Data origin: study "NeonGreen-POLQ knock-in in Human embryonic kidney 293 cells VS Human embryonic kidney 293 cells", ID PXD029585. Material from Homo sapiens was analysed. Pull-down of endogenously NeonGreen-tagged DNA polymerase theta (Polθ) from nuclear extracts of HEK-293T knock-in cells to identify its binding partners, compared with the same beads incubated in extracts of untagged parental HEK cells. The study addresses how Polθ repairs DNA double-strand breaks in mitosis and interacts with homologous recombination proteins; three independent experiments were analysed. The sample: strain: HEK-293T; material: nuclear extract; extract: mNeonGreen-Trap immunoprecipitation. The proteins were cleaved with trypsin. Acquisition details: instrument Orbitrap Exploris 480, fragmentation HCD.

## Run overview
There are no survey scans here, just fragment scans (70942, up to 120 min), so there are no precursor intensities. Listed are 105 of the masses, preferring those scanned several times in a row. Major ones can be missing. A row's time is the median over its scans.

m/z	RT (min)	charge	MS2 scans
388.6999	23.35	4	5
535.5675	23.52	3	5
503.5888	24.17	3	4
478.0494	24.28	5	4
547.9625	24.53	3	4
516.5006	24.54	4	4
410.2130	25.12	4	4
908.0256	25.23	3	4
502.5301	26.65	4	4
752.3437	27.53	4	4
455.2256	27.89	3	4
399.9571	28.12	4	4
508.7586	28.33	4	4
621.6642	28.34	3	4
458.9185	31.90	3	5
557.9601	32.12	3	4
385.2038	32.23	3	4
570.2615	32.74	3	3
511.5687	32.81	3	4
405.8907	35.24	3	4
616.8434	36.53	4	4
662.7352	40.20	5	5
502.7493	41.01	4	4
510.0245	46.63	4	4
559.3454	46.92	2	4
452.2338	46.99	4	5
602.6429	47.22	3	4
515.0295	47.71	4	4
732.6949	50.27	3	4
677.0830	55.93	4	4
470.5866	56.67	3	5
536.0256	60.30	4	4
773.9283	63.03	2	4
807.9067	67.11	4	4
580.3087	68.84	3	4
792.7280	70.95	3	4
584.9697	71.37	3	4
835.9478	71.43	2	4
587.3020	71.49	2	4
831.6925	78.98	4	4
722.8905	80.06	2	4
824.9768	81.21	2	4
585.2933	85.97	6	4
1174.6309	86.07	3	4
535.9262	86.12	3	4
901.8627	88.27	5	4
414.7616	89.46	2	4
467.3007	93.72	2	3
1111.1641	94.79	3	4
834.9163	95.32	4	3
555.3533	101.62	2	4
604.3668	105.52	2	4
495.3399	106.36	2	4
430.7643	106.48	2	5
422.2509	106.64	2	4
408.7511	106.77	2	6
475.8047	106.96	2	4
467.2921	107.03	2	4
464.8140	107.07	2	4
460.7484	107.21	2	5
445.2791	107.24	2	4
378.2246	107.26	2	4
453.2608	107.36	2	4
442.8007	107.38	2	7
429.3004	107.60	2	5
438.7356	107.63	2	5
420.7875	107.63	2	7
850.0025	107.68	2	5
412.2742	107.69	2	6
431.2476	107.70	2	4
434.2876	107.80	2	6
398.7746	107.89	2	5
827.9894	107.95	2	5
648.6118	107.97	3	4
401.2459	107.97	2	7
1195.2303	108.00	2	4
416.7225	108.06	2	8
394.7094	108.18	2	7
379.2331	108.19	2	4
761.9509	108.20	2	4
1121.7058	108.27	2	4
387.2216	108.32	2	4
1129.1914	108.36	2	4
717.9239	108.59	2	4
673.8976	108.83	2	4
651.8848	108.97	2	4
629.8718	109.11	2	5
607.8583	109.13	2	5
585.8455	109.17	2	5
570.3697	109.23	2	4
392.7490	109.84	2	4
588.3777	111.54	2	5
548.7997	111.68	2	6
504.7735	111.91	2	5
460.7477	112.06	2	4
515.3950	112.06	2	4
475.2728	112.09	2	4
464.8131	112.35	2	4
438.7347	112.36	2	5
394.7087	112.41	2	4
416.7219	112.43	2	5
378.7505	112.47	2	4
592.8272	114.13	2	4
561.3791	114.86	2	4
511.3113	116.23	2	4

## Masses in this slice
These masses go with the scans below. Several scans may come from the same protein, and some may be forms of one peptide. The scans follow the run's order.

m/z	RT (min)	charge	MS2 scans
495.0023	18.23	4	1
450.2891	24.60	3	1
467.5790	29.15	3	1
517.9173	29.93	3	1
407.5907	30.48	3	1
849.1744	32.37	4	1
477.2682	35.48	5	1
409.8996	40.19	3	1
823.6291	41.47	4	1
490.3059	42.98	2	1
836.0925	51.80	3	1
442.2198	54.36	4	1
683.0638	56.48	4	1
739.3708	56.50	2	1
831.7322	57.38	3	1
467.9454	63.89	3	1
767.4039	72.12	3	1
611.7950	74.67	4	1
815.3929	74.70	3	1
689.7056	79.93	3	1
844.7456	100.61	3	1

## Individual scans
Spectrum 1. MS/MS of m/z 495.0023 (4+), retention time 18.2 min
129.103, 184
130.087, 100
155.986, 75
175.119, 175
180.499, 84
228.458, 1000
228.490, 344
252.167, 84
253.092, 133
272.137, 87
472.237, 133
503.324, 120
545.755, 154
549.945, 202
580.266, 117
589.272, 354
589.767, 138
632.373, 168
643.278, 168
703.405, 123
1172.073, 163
Peak labels:
y1 175.119
y4++ 252.167
b2 253.092
y4 503.324
b11++ 545.755
b12-H2O++ 580.266
b12++ 589.272
y5 632.373
y6 703.405
Shortlist:
#1 HDQSGRGPPTGSPAESIKR (0.90)
Protein: Ataxin-7 (ATXN7, O15265)

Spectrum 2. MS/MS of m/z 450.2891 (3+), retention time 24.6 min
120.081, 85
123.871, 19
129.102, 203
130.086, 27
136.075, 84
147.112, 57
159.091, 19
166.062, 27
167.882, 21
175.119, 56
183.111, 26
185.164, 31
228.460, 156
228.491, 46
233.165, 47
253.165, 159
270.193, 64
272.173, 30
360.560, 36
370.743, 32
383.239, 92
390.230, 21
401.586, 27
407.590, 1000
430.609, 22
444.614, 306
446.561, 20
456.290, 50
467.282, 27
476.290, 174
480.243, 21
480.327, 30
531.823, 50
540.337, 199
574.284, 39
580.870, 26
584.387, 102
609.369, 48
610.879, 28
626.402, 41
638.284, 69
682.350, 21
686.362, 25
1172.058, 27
Peak labels:
y1-H2O 129.102
y1-NH3 130.086
y1 147.112
b3-H2O++ 175.119
b2-NH3 253.165
b2 270.193
y9+++ 360.560
y6++ 370.743
b6++ 383.239
prec-NH3+++ 444.614
b8++ 467.282
b4 480.327
y9-NH3++ 531.823
y9++ 540.337
y5 584.387
b5 609.369
Shortlist:
#1 LRPLERPALRK (0.99)
Protein: PHD finger protein 20-like protein 1 (PHF20L1, A8MW92)

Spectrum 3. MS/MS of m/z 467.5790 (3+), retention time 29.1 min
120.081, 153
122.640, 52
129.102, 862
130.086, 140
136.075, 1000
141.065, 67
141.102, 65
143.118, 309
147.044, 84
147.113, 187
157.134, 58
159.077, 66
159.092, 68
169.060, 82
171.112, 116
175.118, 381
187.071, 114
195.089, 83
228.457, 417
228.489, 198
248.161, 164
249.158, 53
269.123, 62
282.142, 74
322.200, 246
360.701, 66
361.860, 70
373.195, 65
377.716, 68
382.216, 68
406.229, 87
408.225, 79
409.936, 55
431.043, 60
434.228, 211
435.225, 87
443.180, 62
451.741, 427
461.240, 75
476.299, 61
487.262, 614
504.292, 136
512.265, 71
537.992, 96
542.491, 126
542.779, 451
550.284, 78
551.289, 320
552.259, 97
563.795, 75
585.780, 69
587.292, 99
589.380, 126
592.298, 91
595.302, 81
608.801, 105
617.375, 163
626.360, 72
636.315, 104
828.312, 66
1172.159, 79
Peak labels:
a2 159.077
b2-H2O 169.060
y1 175.118
b2 187.071
b3-H2O 282.142
y5++ 322.200
y7++ 408.225
y8++ 451.741
y9++ 487.262
y10-NH3++ 542.779
y10++ 551.289
Shortlist:
#1 EGLQASGDAQLRR (0.99)
Protein: Dehydrodolichyl diphosphate synthase complex subunit DHDDS (DHDDS, Q86SQ9)

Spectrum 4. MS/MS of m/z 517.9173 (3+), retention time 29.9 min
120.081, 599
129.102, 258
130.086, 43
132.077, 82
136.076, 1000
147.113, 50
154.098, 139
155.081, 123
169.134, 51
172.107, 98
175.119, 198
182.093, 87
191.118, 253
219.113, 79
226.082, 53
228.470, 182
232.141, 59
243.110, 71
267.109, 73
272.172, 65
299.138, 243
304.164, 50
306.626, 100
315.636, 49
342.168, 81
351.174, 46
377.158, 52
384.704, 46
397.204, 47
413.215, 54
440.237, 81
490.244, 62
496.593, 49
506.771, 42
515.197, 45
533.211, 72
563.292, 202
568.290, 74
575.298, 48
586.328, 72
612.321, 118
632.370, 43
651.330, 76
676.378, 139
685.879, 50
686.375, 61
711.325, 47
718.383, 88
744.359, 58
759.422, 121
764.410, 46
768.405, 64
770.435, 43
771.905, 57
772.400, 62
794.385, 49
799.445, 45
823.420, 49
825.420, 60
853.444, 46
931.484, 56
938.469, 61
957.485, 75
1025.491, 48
Peak labels:
imm. Y 136.076
y1 175.119
b2 267.109
y2 272.172
b5-H2O++ 306.626
b5++ 315.636
b4-H2O 515.197
b4 533.211
y4 563.292
y5 676.378
b6-H2O 711.325
y6 823.420
Shortlist:
#1 EHHEPVM(+15.99)IYQPR (0.99)
Protein: Death-associated protein kinase 1 (DAPK1, P53355)

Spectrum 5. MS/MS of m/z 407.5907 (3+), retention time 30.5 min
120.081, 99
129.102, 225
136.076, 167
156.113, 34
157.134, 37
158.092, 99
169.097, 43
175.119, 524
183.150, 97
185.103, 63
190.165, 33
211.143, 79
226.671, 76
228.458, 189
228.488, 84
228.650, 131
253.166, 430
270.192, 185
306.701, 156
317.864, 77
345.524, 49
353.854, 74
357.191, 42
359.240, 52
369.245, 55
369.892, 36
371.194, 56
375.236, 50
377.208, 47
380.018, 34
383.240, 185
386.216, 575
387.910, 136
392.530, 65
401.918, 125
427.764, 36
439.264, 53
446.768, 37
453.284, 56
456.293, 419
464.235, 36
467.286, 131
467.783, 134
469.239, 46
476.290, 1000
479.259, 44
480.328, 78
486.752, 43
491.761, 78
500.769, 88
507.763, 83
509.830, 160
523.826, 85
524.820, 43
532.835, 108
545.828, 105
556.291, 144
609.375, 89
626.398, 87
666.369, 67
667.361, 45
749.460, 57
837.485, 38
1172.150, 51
Relative to scan 2, the neutral mass is about 128.10 Da lighter. Recurring here: that scan's b2, b4, b5, b6++ and b8++. Moved by the same mass, divided by the ion's charge: scan 2's y5 to 456.293 (y4 here), y6++ to 306.701 (y5++ here), y9++ to 476.290 (y8++ here), y9+++ to 317.864 (y8+++ here).
Peak labels:
y1-NH3 158.092
internal PA 169.097
y1 175.119
internal PL-CO 183.150
internal PL 211.143
y4++ 228.650
b2-NH3 253.166
b2 270.192
y5++ 306.701
y8+++ 317.864
y3 359.240
b6++ 383.240
prec-NH3+++ 401.918
y7++ 427.764
y4-NH3 439.264
y4 456.293
b8++ 467.286
b8++ isotope 467.783
y8++ 476.290
b4 480.328
b9++ 523.826
y9-NH3++ 545.828
b5 609.375
Shortlist:
#1 LRPLERPALR (0.99)
Protein: PHD finger protein 20-like protein 1 (PHF20L1, A8MW92)

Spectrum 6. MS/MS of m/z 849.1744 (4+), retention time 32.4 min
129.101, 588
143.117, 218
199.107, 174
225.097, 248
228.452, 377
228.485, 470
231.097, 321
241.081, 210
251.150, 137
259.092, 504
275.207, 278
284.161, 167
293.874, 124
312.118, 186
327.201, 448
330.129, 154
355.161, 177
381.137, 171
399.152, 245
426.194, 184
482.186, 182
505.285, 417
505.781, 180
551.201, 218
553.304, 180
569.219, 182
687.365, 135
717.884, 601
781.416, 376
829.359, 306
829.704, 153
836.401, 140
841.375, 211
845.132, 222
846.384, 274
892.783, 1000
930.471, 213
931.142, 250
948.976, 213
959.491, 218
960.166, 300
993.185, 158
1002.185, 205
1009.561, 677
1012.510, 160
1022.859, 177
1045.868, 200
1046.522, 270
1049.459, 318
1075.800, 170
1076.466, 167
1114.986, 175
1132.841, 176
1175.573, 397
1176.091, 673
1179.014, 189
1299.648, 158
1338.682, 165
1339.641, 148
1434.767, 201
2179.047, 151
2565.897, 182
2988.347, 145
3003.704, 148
Peak labels:
y1-H2O 129.101
a2 231.097
b2-H2O 241.081
b2 259.092
y2 275.207
b3-H2O 312.118
internal PTK 327.201
b3 330.129
internal EPQ 355.161
b4-H2O 399.152
internal PQEA 426.194
y9++ 505.285
y6 687.365
y13++ 717.884
y26+++ 892.783
y27+++ 930.471
y28+++ 959.491
y29+++ 993.185
y9 1009.561
y20++ 1012.510
y31+++ 1045.868
y23++ 1175.573
y26++ 1338.682
y13 1434.767
Shortlist:
#1 EEASTSLPTKPTQGASSASEPQEAPPKPAEDKK (0.90)
Protein: Putative lipid scramblase CLPTM1 (CLPTM1, O96005)

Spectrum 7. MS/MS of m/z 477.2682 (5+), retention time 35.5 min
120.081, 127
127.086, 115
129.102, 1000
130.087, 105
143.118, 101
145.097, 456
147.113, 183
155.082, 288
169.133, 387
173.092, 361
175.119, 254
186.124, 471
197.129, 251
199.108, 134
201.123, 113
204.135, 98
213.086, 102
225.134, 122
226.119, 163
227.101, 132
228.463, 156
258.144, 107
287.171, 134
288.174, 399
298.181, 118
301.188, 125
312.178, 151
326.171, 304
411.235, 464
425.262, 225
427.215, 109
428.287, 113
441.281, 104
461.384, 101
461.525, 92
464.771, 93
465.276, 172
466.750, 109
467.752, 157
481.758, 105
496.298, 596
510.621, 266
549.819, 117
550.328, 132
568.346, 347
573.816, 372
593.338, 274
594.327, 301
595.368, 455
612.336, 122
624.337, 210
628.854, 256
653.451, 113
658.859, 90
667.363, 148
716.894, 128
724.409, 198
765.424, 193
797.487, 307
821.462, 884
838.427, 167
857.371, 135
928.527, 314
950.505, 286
Peak labels:
y1-H2O 129.102
y1-NH3 130.087
y1 147.113
y2-H2O 186.124
y2 204.135
b4 441.281
y14+++ 510.621
y6 568.346
y11-NH3++ 594.327
y12-NH3++ 658.859
y12++ 667.363
y13++ 716.894
y14++ 765.424
Shortlist:
#1 AQKLPDLSPVENKEHKPGPIGK (0.90)
Protein: Protein PRRC2C (PRRC2C, Q9Y520)

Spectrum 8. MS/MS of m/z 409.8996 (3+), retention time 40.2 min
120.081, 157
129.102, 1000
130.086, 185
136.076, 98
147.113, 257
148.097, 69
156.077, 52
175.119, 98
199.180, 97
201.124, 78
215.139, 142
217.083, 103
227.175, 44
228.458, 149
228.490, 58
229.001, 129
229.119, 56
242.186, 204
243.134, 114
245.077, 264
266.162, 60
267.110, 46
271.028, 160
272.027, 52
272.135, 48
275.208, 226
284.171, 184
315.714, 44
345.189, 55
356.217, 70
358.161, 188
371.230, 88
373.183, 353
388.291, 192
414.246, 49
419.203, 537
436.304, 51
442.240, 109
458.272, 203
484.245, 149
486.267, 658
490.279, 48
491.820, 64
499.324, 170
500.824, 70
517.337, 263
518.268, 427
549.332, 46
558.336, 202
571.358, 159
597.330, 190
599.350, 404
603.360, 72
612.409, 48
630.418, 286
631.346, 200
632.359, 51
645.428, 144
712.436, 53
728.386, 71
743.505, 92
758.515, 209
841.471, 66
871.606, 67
Peak labels:
imm. F 120.081
y1-H2O 129.102
y1-NH3 130.086
y1 147.113
y2 284.171
b3 419.203
y4 484.245
b4 518.268
y5 597.330
a5 603.360
b5 631.346
Shortlist:
#1 RFDVLLAEHK (0.99)
Protein: Ataxin-7 (ATXN7, O15265)

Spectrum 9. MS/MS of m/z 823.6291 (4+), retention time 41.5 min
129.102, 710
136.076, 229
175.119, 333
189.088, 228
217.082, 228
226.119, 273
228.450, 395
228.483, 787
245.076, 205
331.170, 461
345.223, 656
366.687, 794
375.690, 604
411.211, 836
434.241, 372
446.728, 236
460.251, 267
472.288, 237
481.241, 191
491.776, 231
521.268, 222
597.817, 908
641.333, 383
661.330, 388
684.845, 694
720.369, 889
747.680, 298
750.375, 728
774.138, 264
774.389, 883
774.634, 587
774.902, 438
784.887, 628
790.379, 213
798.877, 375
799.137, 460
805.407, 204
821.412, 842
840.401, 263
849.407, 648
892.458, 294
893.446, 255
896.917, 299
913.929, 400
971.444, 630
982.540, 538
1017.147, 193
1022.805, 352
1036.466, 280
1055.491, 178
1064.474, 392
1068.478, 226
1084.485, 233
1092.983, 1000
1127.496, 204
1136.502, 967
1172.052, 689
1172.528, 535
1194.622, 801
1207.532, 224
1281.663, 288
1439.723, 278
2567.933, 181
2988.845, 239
Peak labels:
y1 175.119
internal ED-CO 217.082
b3 226.119
internal ED 245.076
y3 345.223
internal PPPAA 434.241
y4 460.251
y9++ 491.776
internal PPPAAS 521.268
y11++ 597.817
y12++ 641.333
y13++ 684.845
b9 720.369
y15++ 784.887
y16-H2O++ 840.401
y16++ 849.407
y17++ 913.929
y18++ 971.444
y9 982.540
y32+++ 1022.805
y20++ 1064.474
y21-NH3++ 1084.485
y21++ 1092.983
y22-H2O++ 1127.496
y22++ 1136.502
y11 1194.622
y24++ 1207.532
y12 1281.663
y14 1439.723
Shortlist:
#1 GAPPPAASASAAASGGEDEEEASSPDSGHLKDGIR (0.99)
Protein: Zinc finger protein 367 (ZNF367, Q7RTV3)

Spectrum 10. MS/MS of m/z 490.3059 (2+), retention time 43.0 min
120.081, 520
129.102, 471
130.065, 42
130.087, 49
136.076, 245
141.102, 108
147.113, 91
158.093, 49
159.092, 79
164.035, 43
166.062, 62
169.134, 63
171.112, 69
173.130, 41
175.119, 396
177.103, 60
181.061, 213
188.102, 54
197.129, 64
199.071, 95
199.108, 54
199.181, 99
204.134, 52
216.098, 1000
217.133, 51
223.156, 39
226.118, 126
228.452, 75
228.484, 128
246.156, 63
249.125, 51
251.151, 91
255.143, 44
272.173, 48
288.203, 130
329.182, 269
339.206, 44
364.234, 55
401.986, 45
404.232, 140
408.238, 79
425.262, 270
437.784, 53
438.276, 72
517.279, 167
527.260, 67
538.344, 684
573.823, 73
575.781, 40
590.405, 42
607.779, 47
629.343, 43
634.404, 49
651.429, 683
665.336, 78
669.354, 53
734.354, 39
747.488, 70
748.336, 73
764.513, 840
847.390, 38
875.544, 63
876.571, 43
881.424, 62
Peak labels:
y1-NH3 158.093
y1 175.119
a2 188.102
b2-NH3 199.071
b2 216.098
internal IH-CO 223.156
internal IH 251.151
y2 288.203
b3 329.182
internal IIH 364.234
y3-NH3 408.238
y3 425.262
y7-NH3++ 438.276
y4 538.344
y5-NH3 634.404
y5 651.429
y6-NH3 747.488
y6 764.513
y7-NH3 875.544
Shortlist:
#1 SQLIIHLR (0.99)
Protein: Zinc finger protein 182 (ZNF182, P17025)

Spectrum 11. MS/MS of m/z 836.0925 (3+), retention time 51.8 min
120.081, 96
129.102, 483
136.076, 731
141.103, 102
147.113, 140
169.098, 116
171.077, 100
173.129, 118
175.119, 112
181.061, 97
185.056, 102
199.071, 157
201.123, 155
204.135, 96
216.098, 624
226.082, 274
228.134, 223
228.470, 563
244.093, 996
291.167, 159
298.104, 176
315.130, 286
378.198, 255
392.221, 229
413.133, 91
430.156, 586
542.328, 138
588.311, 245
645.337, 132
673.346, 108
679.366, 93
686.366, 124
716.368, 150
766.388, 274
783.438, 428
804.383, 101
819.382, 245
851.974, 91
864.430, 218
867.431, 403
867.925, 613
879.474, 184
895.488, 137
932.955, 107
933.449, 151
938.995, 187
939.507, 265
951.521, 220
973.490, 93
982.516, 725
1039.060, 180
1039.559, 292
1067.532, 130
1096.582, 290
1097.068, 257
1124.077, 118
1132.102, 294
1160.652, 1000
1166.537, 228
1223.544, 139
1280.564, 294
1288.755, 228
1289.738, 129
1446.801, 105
Peak labels:
y1-H2O 129.102
internal PA-CO 141.103
y1 147.113
internal PA 169.098
internal IS-CO 173.129
internal IS 201.123
y2 204.135
a2 216.098
b2-H2O 226.082
b2 244.093
y3 291.167
b3-NH3 298.104
b3 315.130
y4 378.198
b4-NH3 413.133
b4 430.156
y7 679.366
y8 766.388
y17++ 851.974
y9 879.474
y18++ 895.488
y19++ 938.995
y20++ 982.516
y21++ 1039.060
y21++ isotope 1039.559
y22++ 1096.582
y23++ 1132.102
y12 1160.652
y13 1288.755
Shortlist:
#1 NEADISSSANTQKPALLSSTLSSGK (0.99)
Protein: PHD finger protein 20-like protein 1 (PHF20L1, A8MW92)

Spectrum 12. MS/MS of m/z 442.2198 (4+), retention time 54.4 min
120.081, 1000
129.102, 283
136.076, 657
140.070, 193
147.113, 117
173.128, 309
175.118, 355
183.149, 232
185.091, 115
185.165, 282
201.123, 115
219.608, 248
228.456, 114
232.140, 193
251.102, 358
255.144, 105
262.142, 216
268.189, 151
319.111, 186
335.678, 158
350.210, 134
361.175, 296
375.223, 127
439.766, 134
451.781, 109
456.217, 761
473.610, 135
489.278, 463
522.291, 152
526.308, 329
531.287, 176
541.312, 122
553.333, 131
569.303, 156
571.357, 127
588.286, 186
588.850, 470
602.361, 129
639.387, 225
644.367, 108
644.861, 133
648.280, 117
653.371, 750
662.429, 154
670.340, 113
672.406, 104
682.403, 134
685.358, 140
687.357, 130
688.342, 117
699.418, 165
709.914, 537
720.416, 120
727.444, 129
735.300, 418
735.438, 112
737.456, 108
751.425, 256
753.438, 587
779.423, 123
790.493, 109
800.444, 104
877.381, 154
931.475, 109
Peak labels:
imm. F 120.081
imm. Y 136.076
y1 175.118
a2 201.123
y4 588.286
y5 687.357
y6 800.444
y7 931.475
Shortlist:
#1 IDYEEGKMLVHFER (0.90)
Protein: PHD finger protein 20-like protein 1 (PHF20L1, A8MW92)

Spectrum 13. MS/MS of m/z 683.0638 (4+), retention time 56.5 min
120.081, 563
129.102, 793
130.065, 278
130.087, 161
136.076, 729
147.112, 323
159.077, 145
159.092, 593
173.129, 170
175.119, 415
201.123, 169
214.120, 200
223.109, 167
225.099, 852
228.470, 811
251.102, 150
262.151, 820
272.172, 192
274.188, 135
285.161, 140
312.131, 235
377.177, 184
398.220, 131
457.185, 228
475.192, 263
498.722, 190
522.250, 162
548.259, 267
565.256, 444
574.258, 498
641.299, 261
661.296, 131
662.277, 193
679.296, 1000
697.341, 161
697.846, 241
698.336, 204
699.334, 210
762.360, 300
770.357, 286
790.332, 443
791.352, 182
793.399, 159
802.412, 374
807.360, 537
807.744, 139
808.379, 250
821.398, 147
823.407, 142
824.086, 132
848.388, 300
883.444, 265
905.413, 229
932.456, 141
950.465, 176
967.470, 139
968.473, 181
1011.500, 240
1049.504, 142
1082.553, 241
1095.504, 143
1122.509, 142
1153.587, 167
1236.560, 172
Peak labels:
imm. Y 136.076
imm. W 159.092
y1 175.119
internal SY-CO 223.109
b2 225.099
internal SY 251.102
y2 262.151
b3 312.131
y3 377.177
b4-H2O 457.185
b4 475.192
b9++ 498.722
internal PMGHV 522.250
b10++ 548.259
y5 565.256
b5 574.258
b11++ 641.299
y6-H2O 661.296
y6-NH3 662.277
y6 679.296
b12++ 697.846
b13++ 762.360
y7-NH3 790.332
y7 807.360
b15++ 848.388
b16++ 905.413
b10 1095.504
Shortlist:
#1 SHSYVPMGHVWLEGDNLQNSTDSR (0.99)
Protein: Mitochondrial inner membrane protease subunit 1 (IMMP1L, Q96LU5)

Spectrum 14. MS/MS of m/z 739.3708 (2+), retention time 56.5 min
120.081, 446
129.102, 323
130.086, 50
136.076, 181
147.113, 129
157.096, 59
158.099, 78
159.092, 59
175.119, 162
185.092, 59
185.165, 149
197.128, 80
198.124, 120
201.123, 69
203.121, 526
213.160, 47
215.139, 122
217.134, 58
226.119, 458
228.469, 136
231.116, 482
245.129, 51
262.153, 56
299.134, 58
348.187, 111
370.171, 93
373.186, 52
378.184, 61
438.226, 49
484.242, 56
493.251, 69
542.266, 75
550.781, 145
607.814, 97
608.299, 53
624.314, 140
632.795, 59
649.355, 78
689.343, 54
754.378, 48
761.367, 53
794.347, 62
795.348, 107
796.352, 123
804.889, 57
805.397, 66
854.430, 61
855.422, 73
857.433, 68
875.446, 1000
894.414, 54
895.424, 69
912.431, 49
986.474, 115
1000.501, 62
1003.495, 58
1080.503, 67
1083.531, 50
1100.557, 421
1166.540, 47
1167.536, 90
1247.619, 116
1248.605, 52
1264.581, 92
Peak labels:
imm. F 120.081
y1-H2O 129.102
y1-NH3 130.086
y1 147.113
internal TL-H2O 197.128
internal PQ-CO 198.124
internal LS 201.123
a2 203.121
internal TL 215.139
internal FP-CO 217.134
internal PQ 226.119
b2 231.116
internal FP 245.129
y3 348.187
internal FPQ 373.186
b3 378.184
y8++ 438.226
y9-H2O++ 493.251
y10-NH3++ 542.266
y10++ 550.781
y11++ 624.314
y6 649.355
y7-NH3 761.367
y8-H2O 857.433
y8 875.446
y9-NH3 986.474
y9 1003.495
y10-NH3 1083.531
y10 1100.557
y11 1247.619
Shortlist:
#1 MVFPQPESTLSNK (0.99)
Protein: PHD finger protein 20-like protein 1 (PHF20L1, A8MW92)

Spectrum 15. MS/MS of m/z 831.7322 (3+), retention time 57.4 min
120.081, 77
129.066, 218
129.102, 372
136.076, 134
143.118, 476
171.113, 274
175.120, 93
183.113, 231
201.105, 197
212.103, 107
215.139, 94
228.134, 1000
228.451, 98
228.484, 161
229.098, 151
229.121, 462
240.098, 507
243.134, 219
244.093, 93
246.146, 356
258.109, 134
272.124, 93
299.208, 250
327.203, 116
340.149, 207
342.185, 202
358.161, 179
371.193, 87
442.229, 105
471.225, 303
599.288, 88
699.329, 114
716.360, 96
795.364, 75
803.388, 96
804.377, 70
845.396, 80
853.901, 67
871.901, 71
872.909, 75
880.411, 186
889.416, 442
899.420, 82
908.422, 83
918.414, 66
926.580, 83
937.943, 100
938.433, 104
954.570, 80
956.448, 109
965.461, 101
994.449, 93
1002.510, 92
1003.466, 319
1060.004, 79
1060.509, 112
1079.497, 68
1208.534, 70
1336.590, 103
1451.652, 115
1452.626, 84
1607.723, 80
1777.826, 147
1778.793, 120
Peak labels:
internal GA 129.066
imm. Y 136.076
a2 143.118
b2 171.113
internal LE-CO 215.139
b3 228.134
y2-NH3 229.121
internal EQ-H2O 240.098
internal LE 243.134
internal NE 244.093
y2 246.146
internal EQ 258.109
internal GVD 272.124
a4 299.208
b4 327.203
internal PML 342.185
y3-NH3 358.161
internal LEQ 371.193
b5 442.229
internal PMLE 471.225
internal PMLEQ 599.288
b8 699.329
y6 716.360
b16++ 853.901
b17-H2O++ 880.411
b17++ 889.416
b18++ 937.943
b19-H2O++ 994.449
b19++ 1003.466
b20++ 1060.004
b20++ isotope 1060.509
b17 1777.826
Shortlist:
#1 AVGVDGAEKKEDYNETAPMLEQV (0.99)
Protein: a variant or close relative of PHD finger protein 20-like protein 1 (PHF20L1, A8MW92)

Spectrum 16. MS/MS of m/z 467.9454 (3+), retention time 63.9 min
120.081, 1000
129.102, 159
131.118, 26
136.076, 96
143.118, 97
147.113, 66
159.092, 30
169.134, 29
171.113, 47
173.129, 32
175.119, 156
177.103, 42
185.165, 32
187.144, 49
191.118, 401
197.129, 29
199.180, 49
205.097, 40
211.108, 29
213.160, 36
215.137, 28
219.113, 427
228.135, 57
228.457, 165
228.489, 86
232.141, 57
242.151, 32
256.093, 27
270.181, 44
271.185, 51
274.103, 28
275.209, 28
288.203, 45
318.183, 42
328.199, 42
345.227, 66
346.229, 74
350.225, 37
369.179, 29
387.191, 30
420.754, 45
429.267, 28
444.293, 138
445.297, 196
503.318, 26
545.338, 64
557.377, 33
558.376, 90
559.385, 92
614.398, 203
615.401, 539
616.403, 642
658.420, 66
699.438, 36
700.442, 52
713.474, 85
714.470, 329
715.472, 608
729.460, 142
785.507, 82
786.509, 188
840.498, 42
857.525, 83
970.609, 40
Peak labels:
imm. F 120.081
y1 175.119
b2-NH3 211.108
b2 228.135
internal GFL 318.183
y7-NH3++ 420.754
y7++ 429.267
y4 545.338
y5 658.420
y6 729.460
y7-NH3 840.498
y7 857.525
y8 970.609
Shortlist:
#1 VQGFLQALELKR (0.98)
Protein: Dehydrodolichyl diphosphate synthase complex subunit DHDDS (DHDDS, Q86SQ9)

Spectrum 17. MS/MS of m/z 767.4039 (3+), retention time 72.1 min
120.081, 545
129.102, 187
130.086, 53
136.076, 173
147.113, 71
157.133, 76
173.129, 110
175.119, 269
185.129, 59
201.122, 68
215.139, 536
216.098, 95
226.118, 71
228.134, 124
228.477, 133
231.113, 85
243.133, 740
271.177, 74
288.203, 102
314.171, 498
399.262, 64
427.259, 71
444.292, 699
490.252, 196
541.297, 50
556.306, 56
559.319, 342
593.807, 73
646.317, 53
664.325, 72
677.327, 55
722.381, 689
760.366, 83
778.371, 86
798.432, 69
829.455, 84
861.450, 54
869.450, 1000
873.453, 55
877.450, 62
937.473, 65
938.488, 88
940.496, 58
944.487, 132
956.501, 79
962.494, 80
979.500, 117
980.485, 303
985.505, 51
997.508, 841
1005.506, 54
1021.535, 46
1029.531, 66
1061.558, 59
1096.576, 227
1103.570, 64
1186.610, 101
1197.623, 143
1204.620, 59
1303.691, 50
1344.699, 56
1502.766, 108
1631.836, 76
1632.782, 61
Peak labels:
imm. F 120.081
imm. Y 136.076
internal AI-CO 157.133
internal TV-CO 173.129
y1 175.119
internal AI 185.129
internal TV 201.122
a2 215.139
internal IN 228.134
b2 243.133
y2-NH3 271.177
y2 288.203
b3 314.171
a4 399.262
b4 427.259
y4 444.292
y8-H2O++ 490.252
b5 541.297
y5 559.319
b11-H2O++ 593.807
y6 722.381
b7 798.432
y7 869.450
y16++ 937.473
b9-H2O 938.488
b9 956.501
y8-H2O 979.500
y8-NH3 980.485
y17-NH3++ 985.505
y8 997.508
y18++ 1029.531
y9 1096.576
b10 1103.570
b11-H2O 1186.610
y10 1197.623
b11 1204.620
b12 1303.691
y11 1344.699
y13 1502.766
Shortlist:
#1 IEAINKEGTFTVQFYDGVIR (0.99)
Protein: PHD finger protein 20-like protein 1 (PHF20L1, A8MW92)

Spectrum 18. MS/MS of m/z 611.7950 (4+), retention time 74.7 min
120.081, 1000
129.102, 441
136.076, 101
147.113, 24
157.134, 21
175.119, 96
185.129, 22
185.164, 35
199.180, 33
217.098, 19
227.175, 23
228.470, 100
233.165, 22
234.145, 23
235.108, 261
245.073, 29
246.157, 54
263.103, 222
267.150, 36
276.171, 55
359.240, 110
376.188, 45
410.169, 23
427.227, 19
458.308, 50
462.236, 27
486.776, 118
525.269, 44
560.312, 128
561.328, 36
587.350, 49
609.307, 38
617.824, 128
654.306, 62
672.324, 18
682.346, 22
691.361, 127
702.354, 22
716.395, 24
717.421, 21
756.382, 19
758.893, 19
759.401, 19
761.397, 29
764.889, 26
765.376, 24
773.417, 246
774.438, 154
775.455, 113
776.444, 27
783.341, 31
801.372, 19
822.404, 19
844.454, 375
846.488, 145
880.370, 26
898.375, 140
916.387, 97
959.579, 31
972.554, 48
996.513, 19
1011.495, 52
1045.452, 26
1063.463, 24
Peak labels:
imm. F 120.081
internal LA-CO 157.134
y1 175.119
internal LA 185.129
internal DF-CO 235.108
y2 246.157
internal DF 263.103
internal FK 276.171
y3 359.240
internal DFF 410.169
y4 458.308
internal DFKA 462.236
y9++ 486.776
b5-H2O 525.269
y10++ 560.312
y5 587.350
y11-NH3++ 609.307
y11++ 617.824
b6-H2O 654.306
b6 672.324
y12-H2O++ 682.346
y12++ 691.361
y6 716.395
y7-NH3 756.382
y13++ 764.889
y7 773.417
b7-H2O 783.341
b7 801.372
y14++ 822.404
y8 844.454
b8-H2O 898.375
b8 916.387
y9 972.554
b9-H2O 1045.452
b9 1063.463
Shortlist:
#1 EGLKDEEDFFDFKAGEEVLAR (0.99)
Protein: PHD finger protein 20-like protein 1 (PHF20L1, A8MW92)

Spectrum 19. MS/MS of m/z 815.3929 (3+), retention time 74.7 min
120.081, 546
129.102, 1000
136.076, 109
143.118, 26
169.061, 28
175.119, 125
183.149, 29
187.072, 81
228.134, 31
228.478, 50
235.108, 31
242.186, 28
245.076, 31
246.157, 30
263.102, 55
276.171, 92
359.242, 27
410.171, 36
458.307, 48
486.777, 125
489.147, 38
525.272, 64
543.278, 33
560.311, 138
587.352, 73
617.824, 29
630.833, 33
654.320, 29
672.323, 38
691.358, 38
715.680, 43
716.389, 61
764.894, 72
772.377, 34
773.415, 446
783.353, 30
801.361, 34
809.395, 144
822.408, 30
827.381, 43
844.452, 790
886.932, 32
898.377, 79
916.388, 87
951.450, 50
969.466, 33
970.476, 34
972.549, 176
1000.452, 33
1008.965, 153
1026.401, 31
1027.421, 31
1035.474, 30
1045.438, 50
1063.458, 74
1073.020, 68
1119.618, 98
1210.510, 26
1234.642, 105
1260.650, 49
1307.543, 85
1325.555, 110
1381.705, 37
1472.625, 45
The same neutral mass as scan 18, at another charge and at about the same time. Recurring here: scan 18's y8, y9, y9++, y10++, y11++, y12++, y13++ and y14++.
Peak labels:
imm. F 120.081
b2-H2O 169.061
y1 175.119
b2 187.072
internal DF-CO 235.108
internal LK 242.186
internal DE 245.076
y2 246.157
internal DF 263.102
internal FK 276.171
y3 359.242
internal DFF 410.171
y4 458.307
y9++ 486.777
internal DEED 489.147
b5-H2O 525.272
b5 543.278
y10++ 560.311
y5 587.352
y11++ 617.824
b6 672.323
y12++ 691.358
y18+++ 715.680
y6 716.389
y13++ 764.894
y20+++ 772.377
y7 773.415
b7-H2O 783.353
b7 801.361
prec-H2O+++ 809.395
y14++ 822.408
b14-H2O++ 827.381
y8 844.452
y15++ 886.932
b8-H2O 898.377
b8 916.388
y16++ 951.450
y9 972.549
y17-NH3++ 1000.452
y17++ 1008.965
b9 1063.458
y18++ 1073.020
y10 1119.618
y11 1234.642
b11-H2O 1307.543
b11 1325.555
y12 1381.705
b12 1472.625
Shortlist:
#1 EGLKDEEDFFDFKAGEEVLAR (0.99)
Protein: PHD finger protein 20-like protein 1 (PHF20L1, A8MW92)

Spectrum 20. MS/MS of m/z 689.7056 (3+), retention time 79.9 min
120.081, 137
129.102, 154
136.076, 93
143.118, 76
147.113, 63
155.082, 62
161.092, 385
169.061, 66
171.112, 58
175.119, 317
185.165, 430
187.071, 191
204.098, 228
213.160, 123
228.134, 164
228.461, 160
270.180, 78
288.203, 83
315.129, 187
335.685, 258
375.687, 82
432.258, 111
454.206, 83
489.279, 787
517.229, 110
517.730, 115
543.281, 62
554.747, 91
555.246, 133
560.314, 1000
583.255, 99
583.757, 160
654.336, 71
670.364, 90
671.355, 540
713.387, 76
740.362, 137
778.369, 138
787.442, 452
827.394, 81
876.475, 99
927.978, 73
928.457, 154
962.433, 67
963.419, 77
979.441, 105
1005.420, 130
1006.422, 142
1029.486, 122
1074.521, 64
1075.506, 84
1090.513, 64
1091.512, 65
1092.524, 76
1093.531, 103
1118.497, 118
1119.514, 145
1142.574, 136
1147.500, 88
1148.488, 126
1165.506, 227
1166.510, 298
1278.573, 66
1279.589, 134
Peak labels:
imm. F 120.081
y1-H2O 129.102
y1 147.113
a2 185.165
b2 213.160
b3 270.180
y6 740.362
y7 827.394
y17++ 927.978
y9 1029.486
y10 1142.574
Shortlist:
#1 VIGLEGDKILTTSPSDFFK (0.90)
Protein: Mitochondrial inner membrane protease subunit 1 (IMMP1L, Q96LU5)

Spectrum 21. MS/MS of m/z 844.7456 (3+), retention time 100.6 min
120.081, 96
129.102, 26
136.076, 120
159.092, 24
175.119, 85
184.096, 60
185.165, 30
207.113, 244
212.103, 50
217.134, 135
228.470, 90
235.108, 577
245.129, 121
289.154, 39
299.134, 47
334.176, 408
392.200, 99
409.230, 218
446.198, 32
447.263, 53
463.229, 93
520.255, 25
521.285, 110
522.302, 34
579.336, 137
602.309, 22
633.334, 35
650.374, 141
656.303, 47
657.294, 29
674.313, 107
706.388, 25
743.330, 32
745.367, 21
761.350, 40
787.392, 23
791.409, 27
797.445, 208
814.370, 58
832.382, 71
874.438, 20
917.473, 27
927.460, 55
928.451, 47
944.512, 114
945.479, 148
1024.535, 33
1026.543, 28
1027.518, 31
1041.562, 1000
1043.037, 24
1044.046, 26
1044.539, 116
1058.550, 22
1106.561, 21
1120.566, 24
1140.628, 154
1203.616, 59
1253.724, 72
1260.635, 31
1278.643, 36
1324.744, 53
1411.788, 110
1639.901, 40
Peak labels:
y1-H2O 129.102
imm. W 159.092
y11++ 602.309
y7 791.409
y10 1106.561
y11 1203.616
Shortlist:
#1 EMAWGVEQGLLDPSDISESLLDK (0.60)
Protein: Dehydrodolichyl diphosphate synthase complex subunit DHDDS (DHDDS, Q86SQ9), if the peptide is right

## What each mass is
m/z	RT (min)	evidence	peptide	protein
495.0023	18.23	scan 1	HDQSGRGPPTGSPAESIKR	ATXN7
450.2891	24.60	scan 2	LRPLERPALRK	PHF20L1
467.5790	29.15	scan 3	EGLQASGDAQLRR	DHDDS
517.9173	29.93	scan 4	EHHEPVM(+15.99)IYQPR	DAPK1
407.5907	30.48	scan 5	LRPLERPALR	PHF20L1
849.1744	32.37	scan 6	EEASTSLPTKPTQGASSASEPQEAPPKPAEDKK	CLPTM1
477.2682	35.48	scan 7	AQKLPDLSPVENKEHKPGPIGK	PRRC2C
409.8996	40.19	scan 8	RFDVLLAEHK	ATXN7
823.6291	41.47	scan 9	GAPPPAASASAAASGGEDEEEASSPDSGHLKDGIR	ZNF367
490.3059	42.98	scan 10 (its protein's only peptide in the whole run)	SQLIIHLR	ZNF182 (rests on one peptide)
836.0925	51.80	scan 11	NEADISSSANTQKPALLSSTLSSGK	PHF20L1
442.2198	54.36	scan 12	IDYEEGKMLVHFER	PHF20L1
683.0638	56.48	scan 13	SHSYVPMGHVWLEGDNLQNSTDSR	IMMP1L
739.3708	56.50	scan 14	MVFPQPESTLSNK	PHF20L1
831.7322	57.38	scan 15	AVGVDGAEKKEDYNETAPMLEQV	a variant or close relative of PHF20L1
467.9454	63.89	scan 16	VQGFLQALELKR	DHDDS
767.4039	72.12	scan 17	IEAINKEGTFTVQFYDGVIR	PHF20L1
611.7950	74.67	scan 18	EGLKDEEDFFDFKAGEEVLAR	PHF20L1
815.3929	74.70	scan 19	EGLKDEEDFFDFKAGEEVLAR	PHF20L1
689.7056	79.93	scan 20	VIGLEGDKILTTSPSDFFK	IMMP1L
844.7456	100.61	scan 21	EMAWGVEQGLLDPSDISESLLDK (uncertain)	DHDDS, if the peptide is right

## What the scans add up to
- Scans 1 and 8: 2 peptides of Ataxin-7 (ATXN7, O15265). These scans cover residues 381-390 and 772-790 of its 892 residues.
- Scans 2, 5, 11, 12, 14, 15, 17, 18 and 19: 8 peptides of PHD finger protein 20-like protein 1 (PHF20L1, A8MW92) or of its close relatives.
- Scans 3 and 16: 2 peptides of Dehydrodolichyl diphosphate synthase complex subunit DHDDS (DHDDS, Q86SQ9). These scans cover residues 284-296 and 310-321 of its 333 residues. Scan 21 may belong here too.
- Scans 13 and 20: 2 peptides of Mitochondrial inner membrane protease subunit 1 (IMMP1L, Q96LU5). These scans cover residues 85-127 of its 166 residues.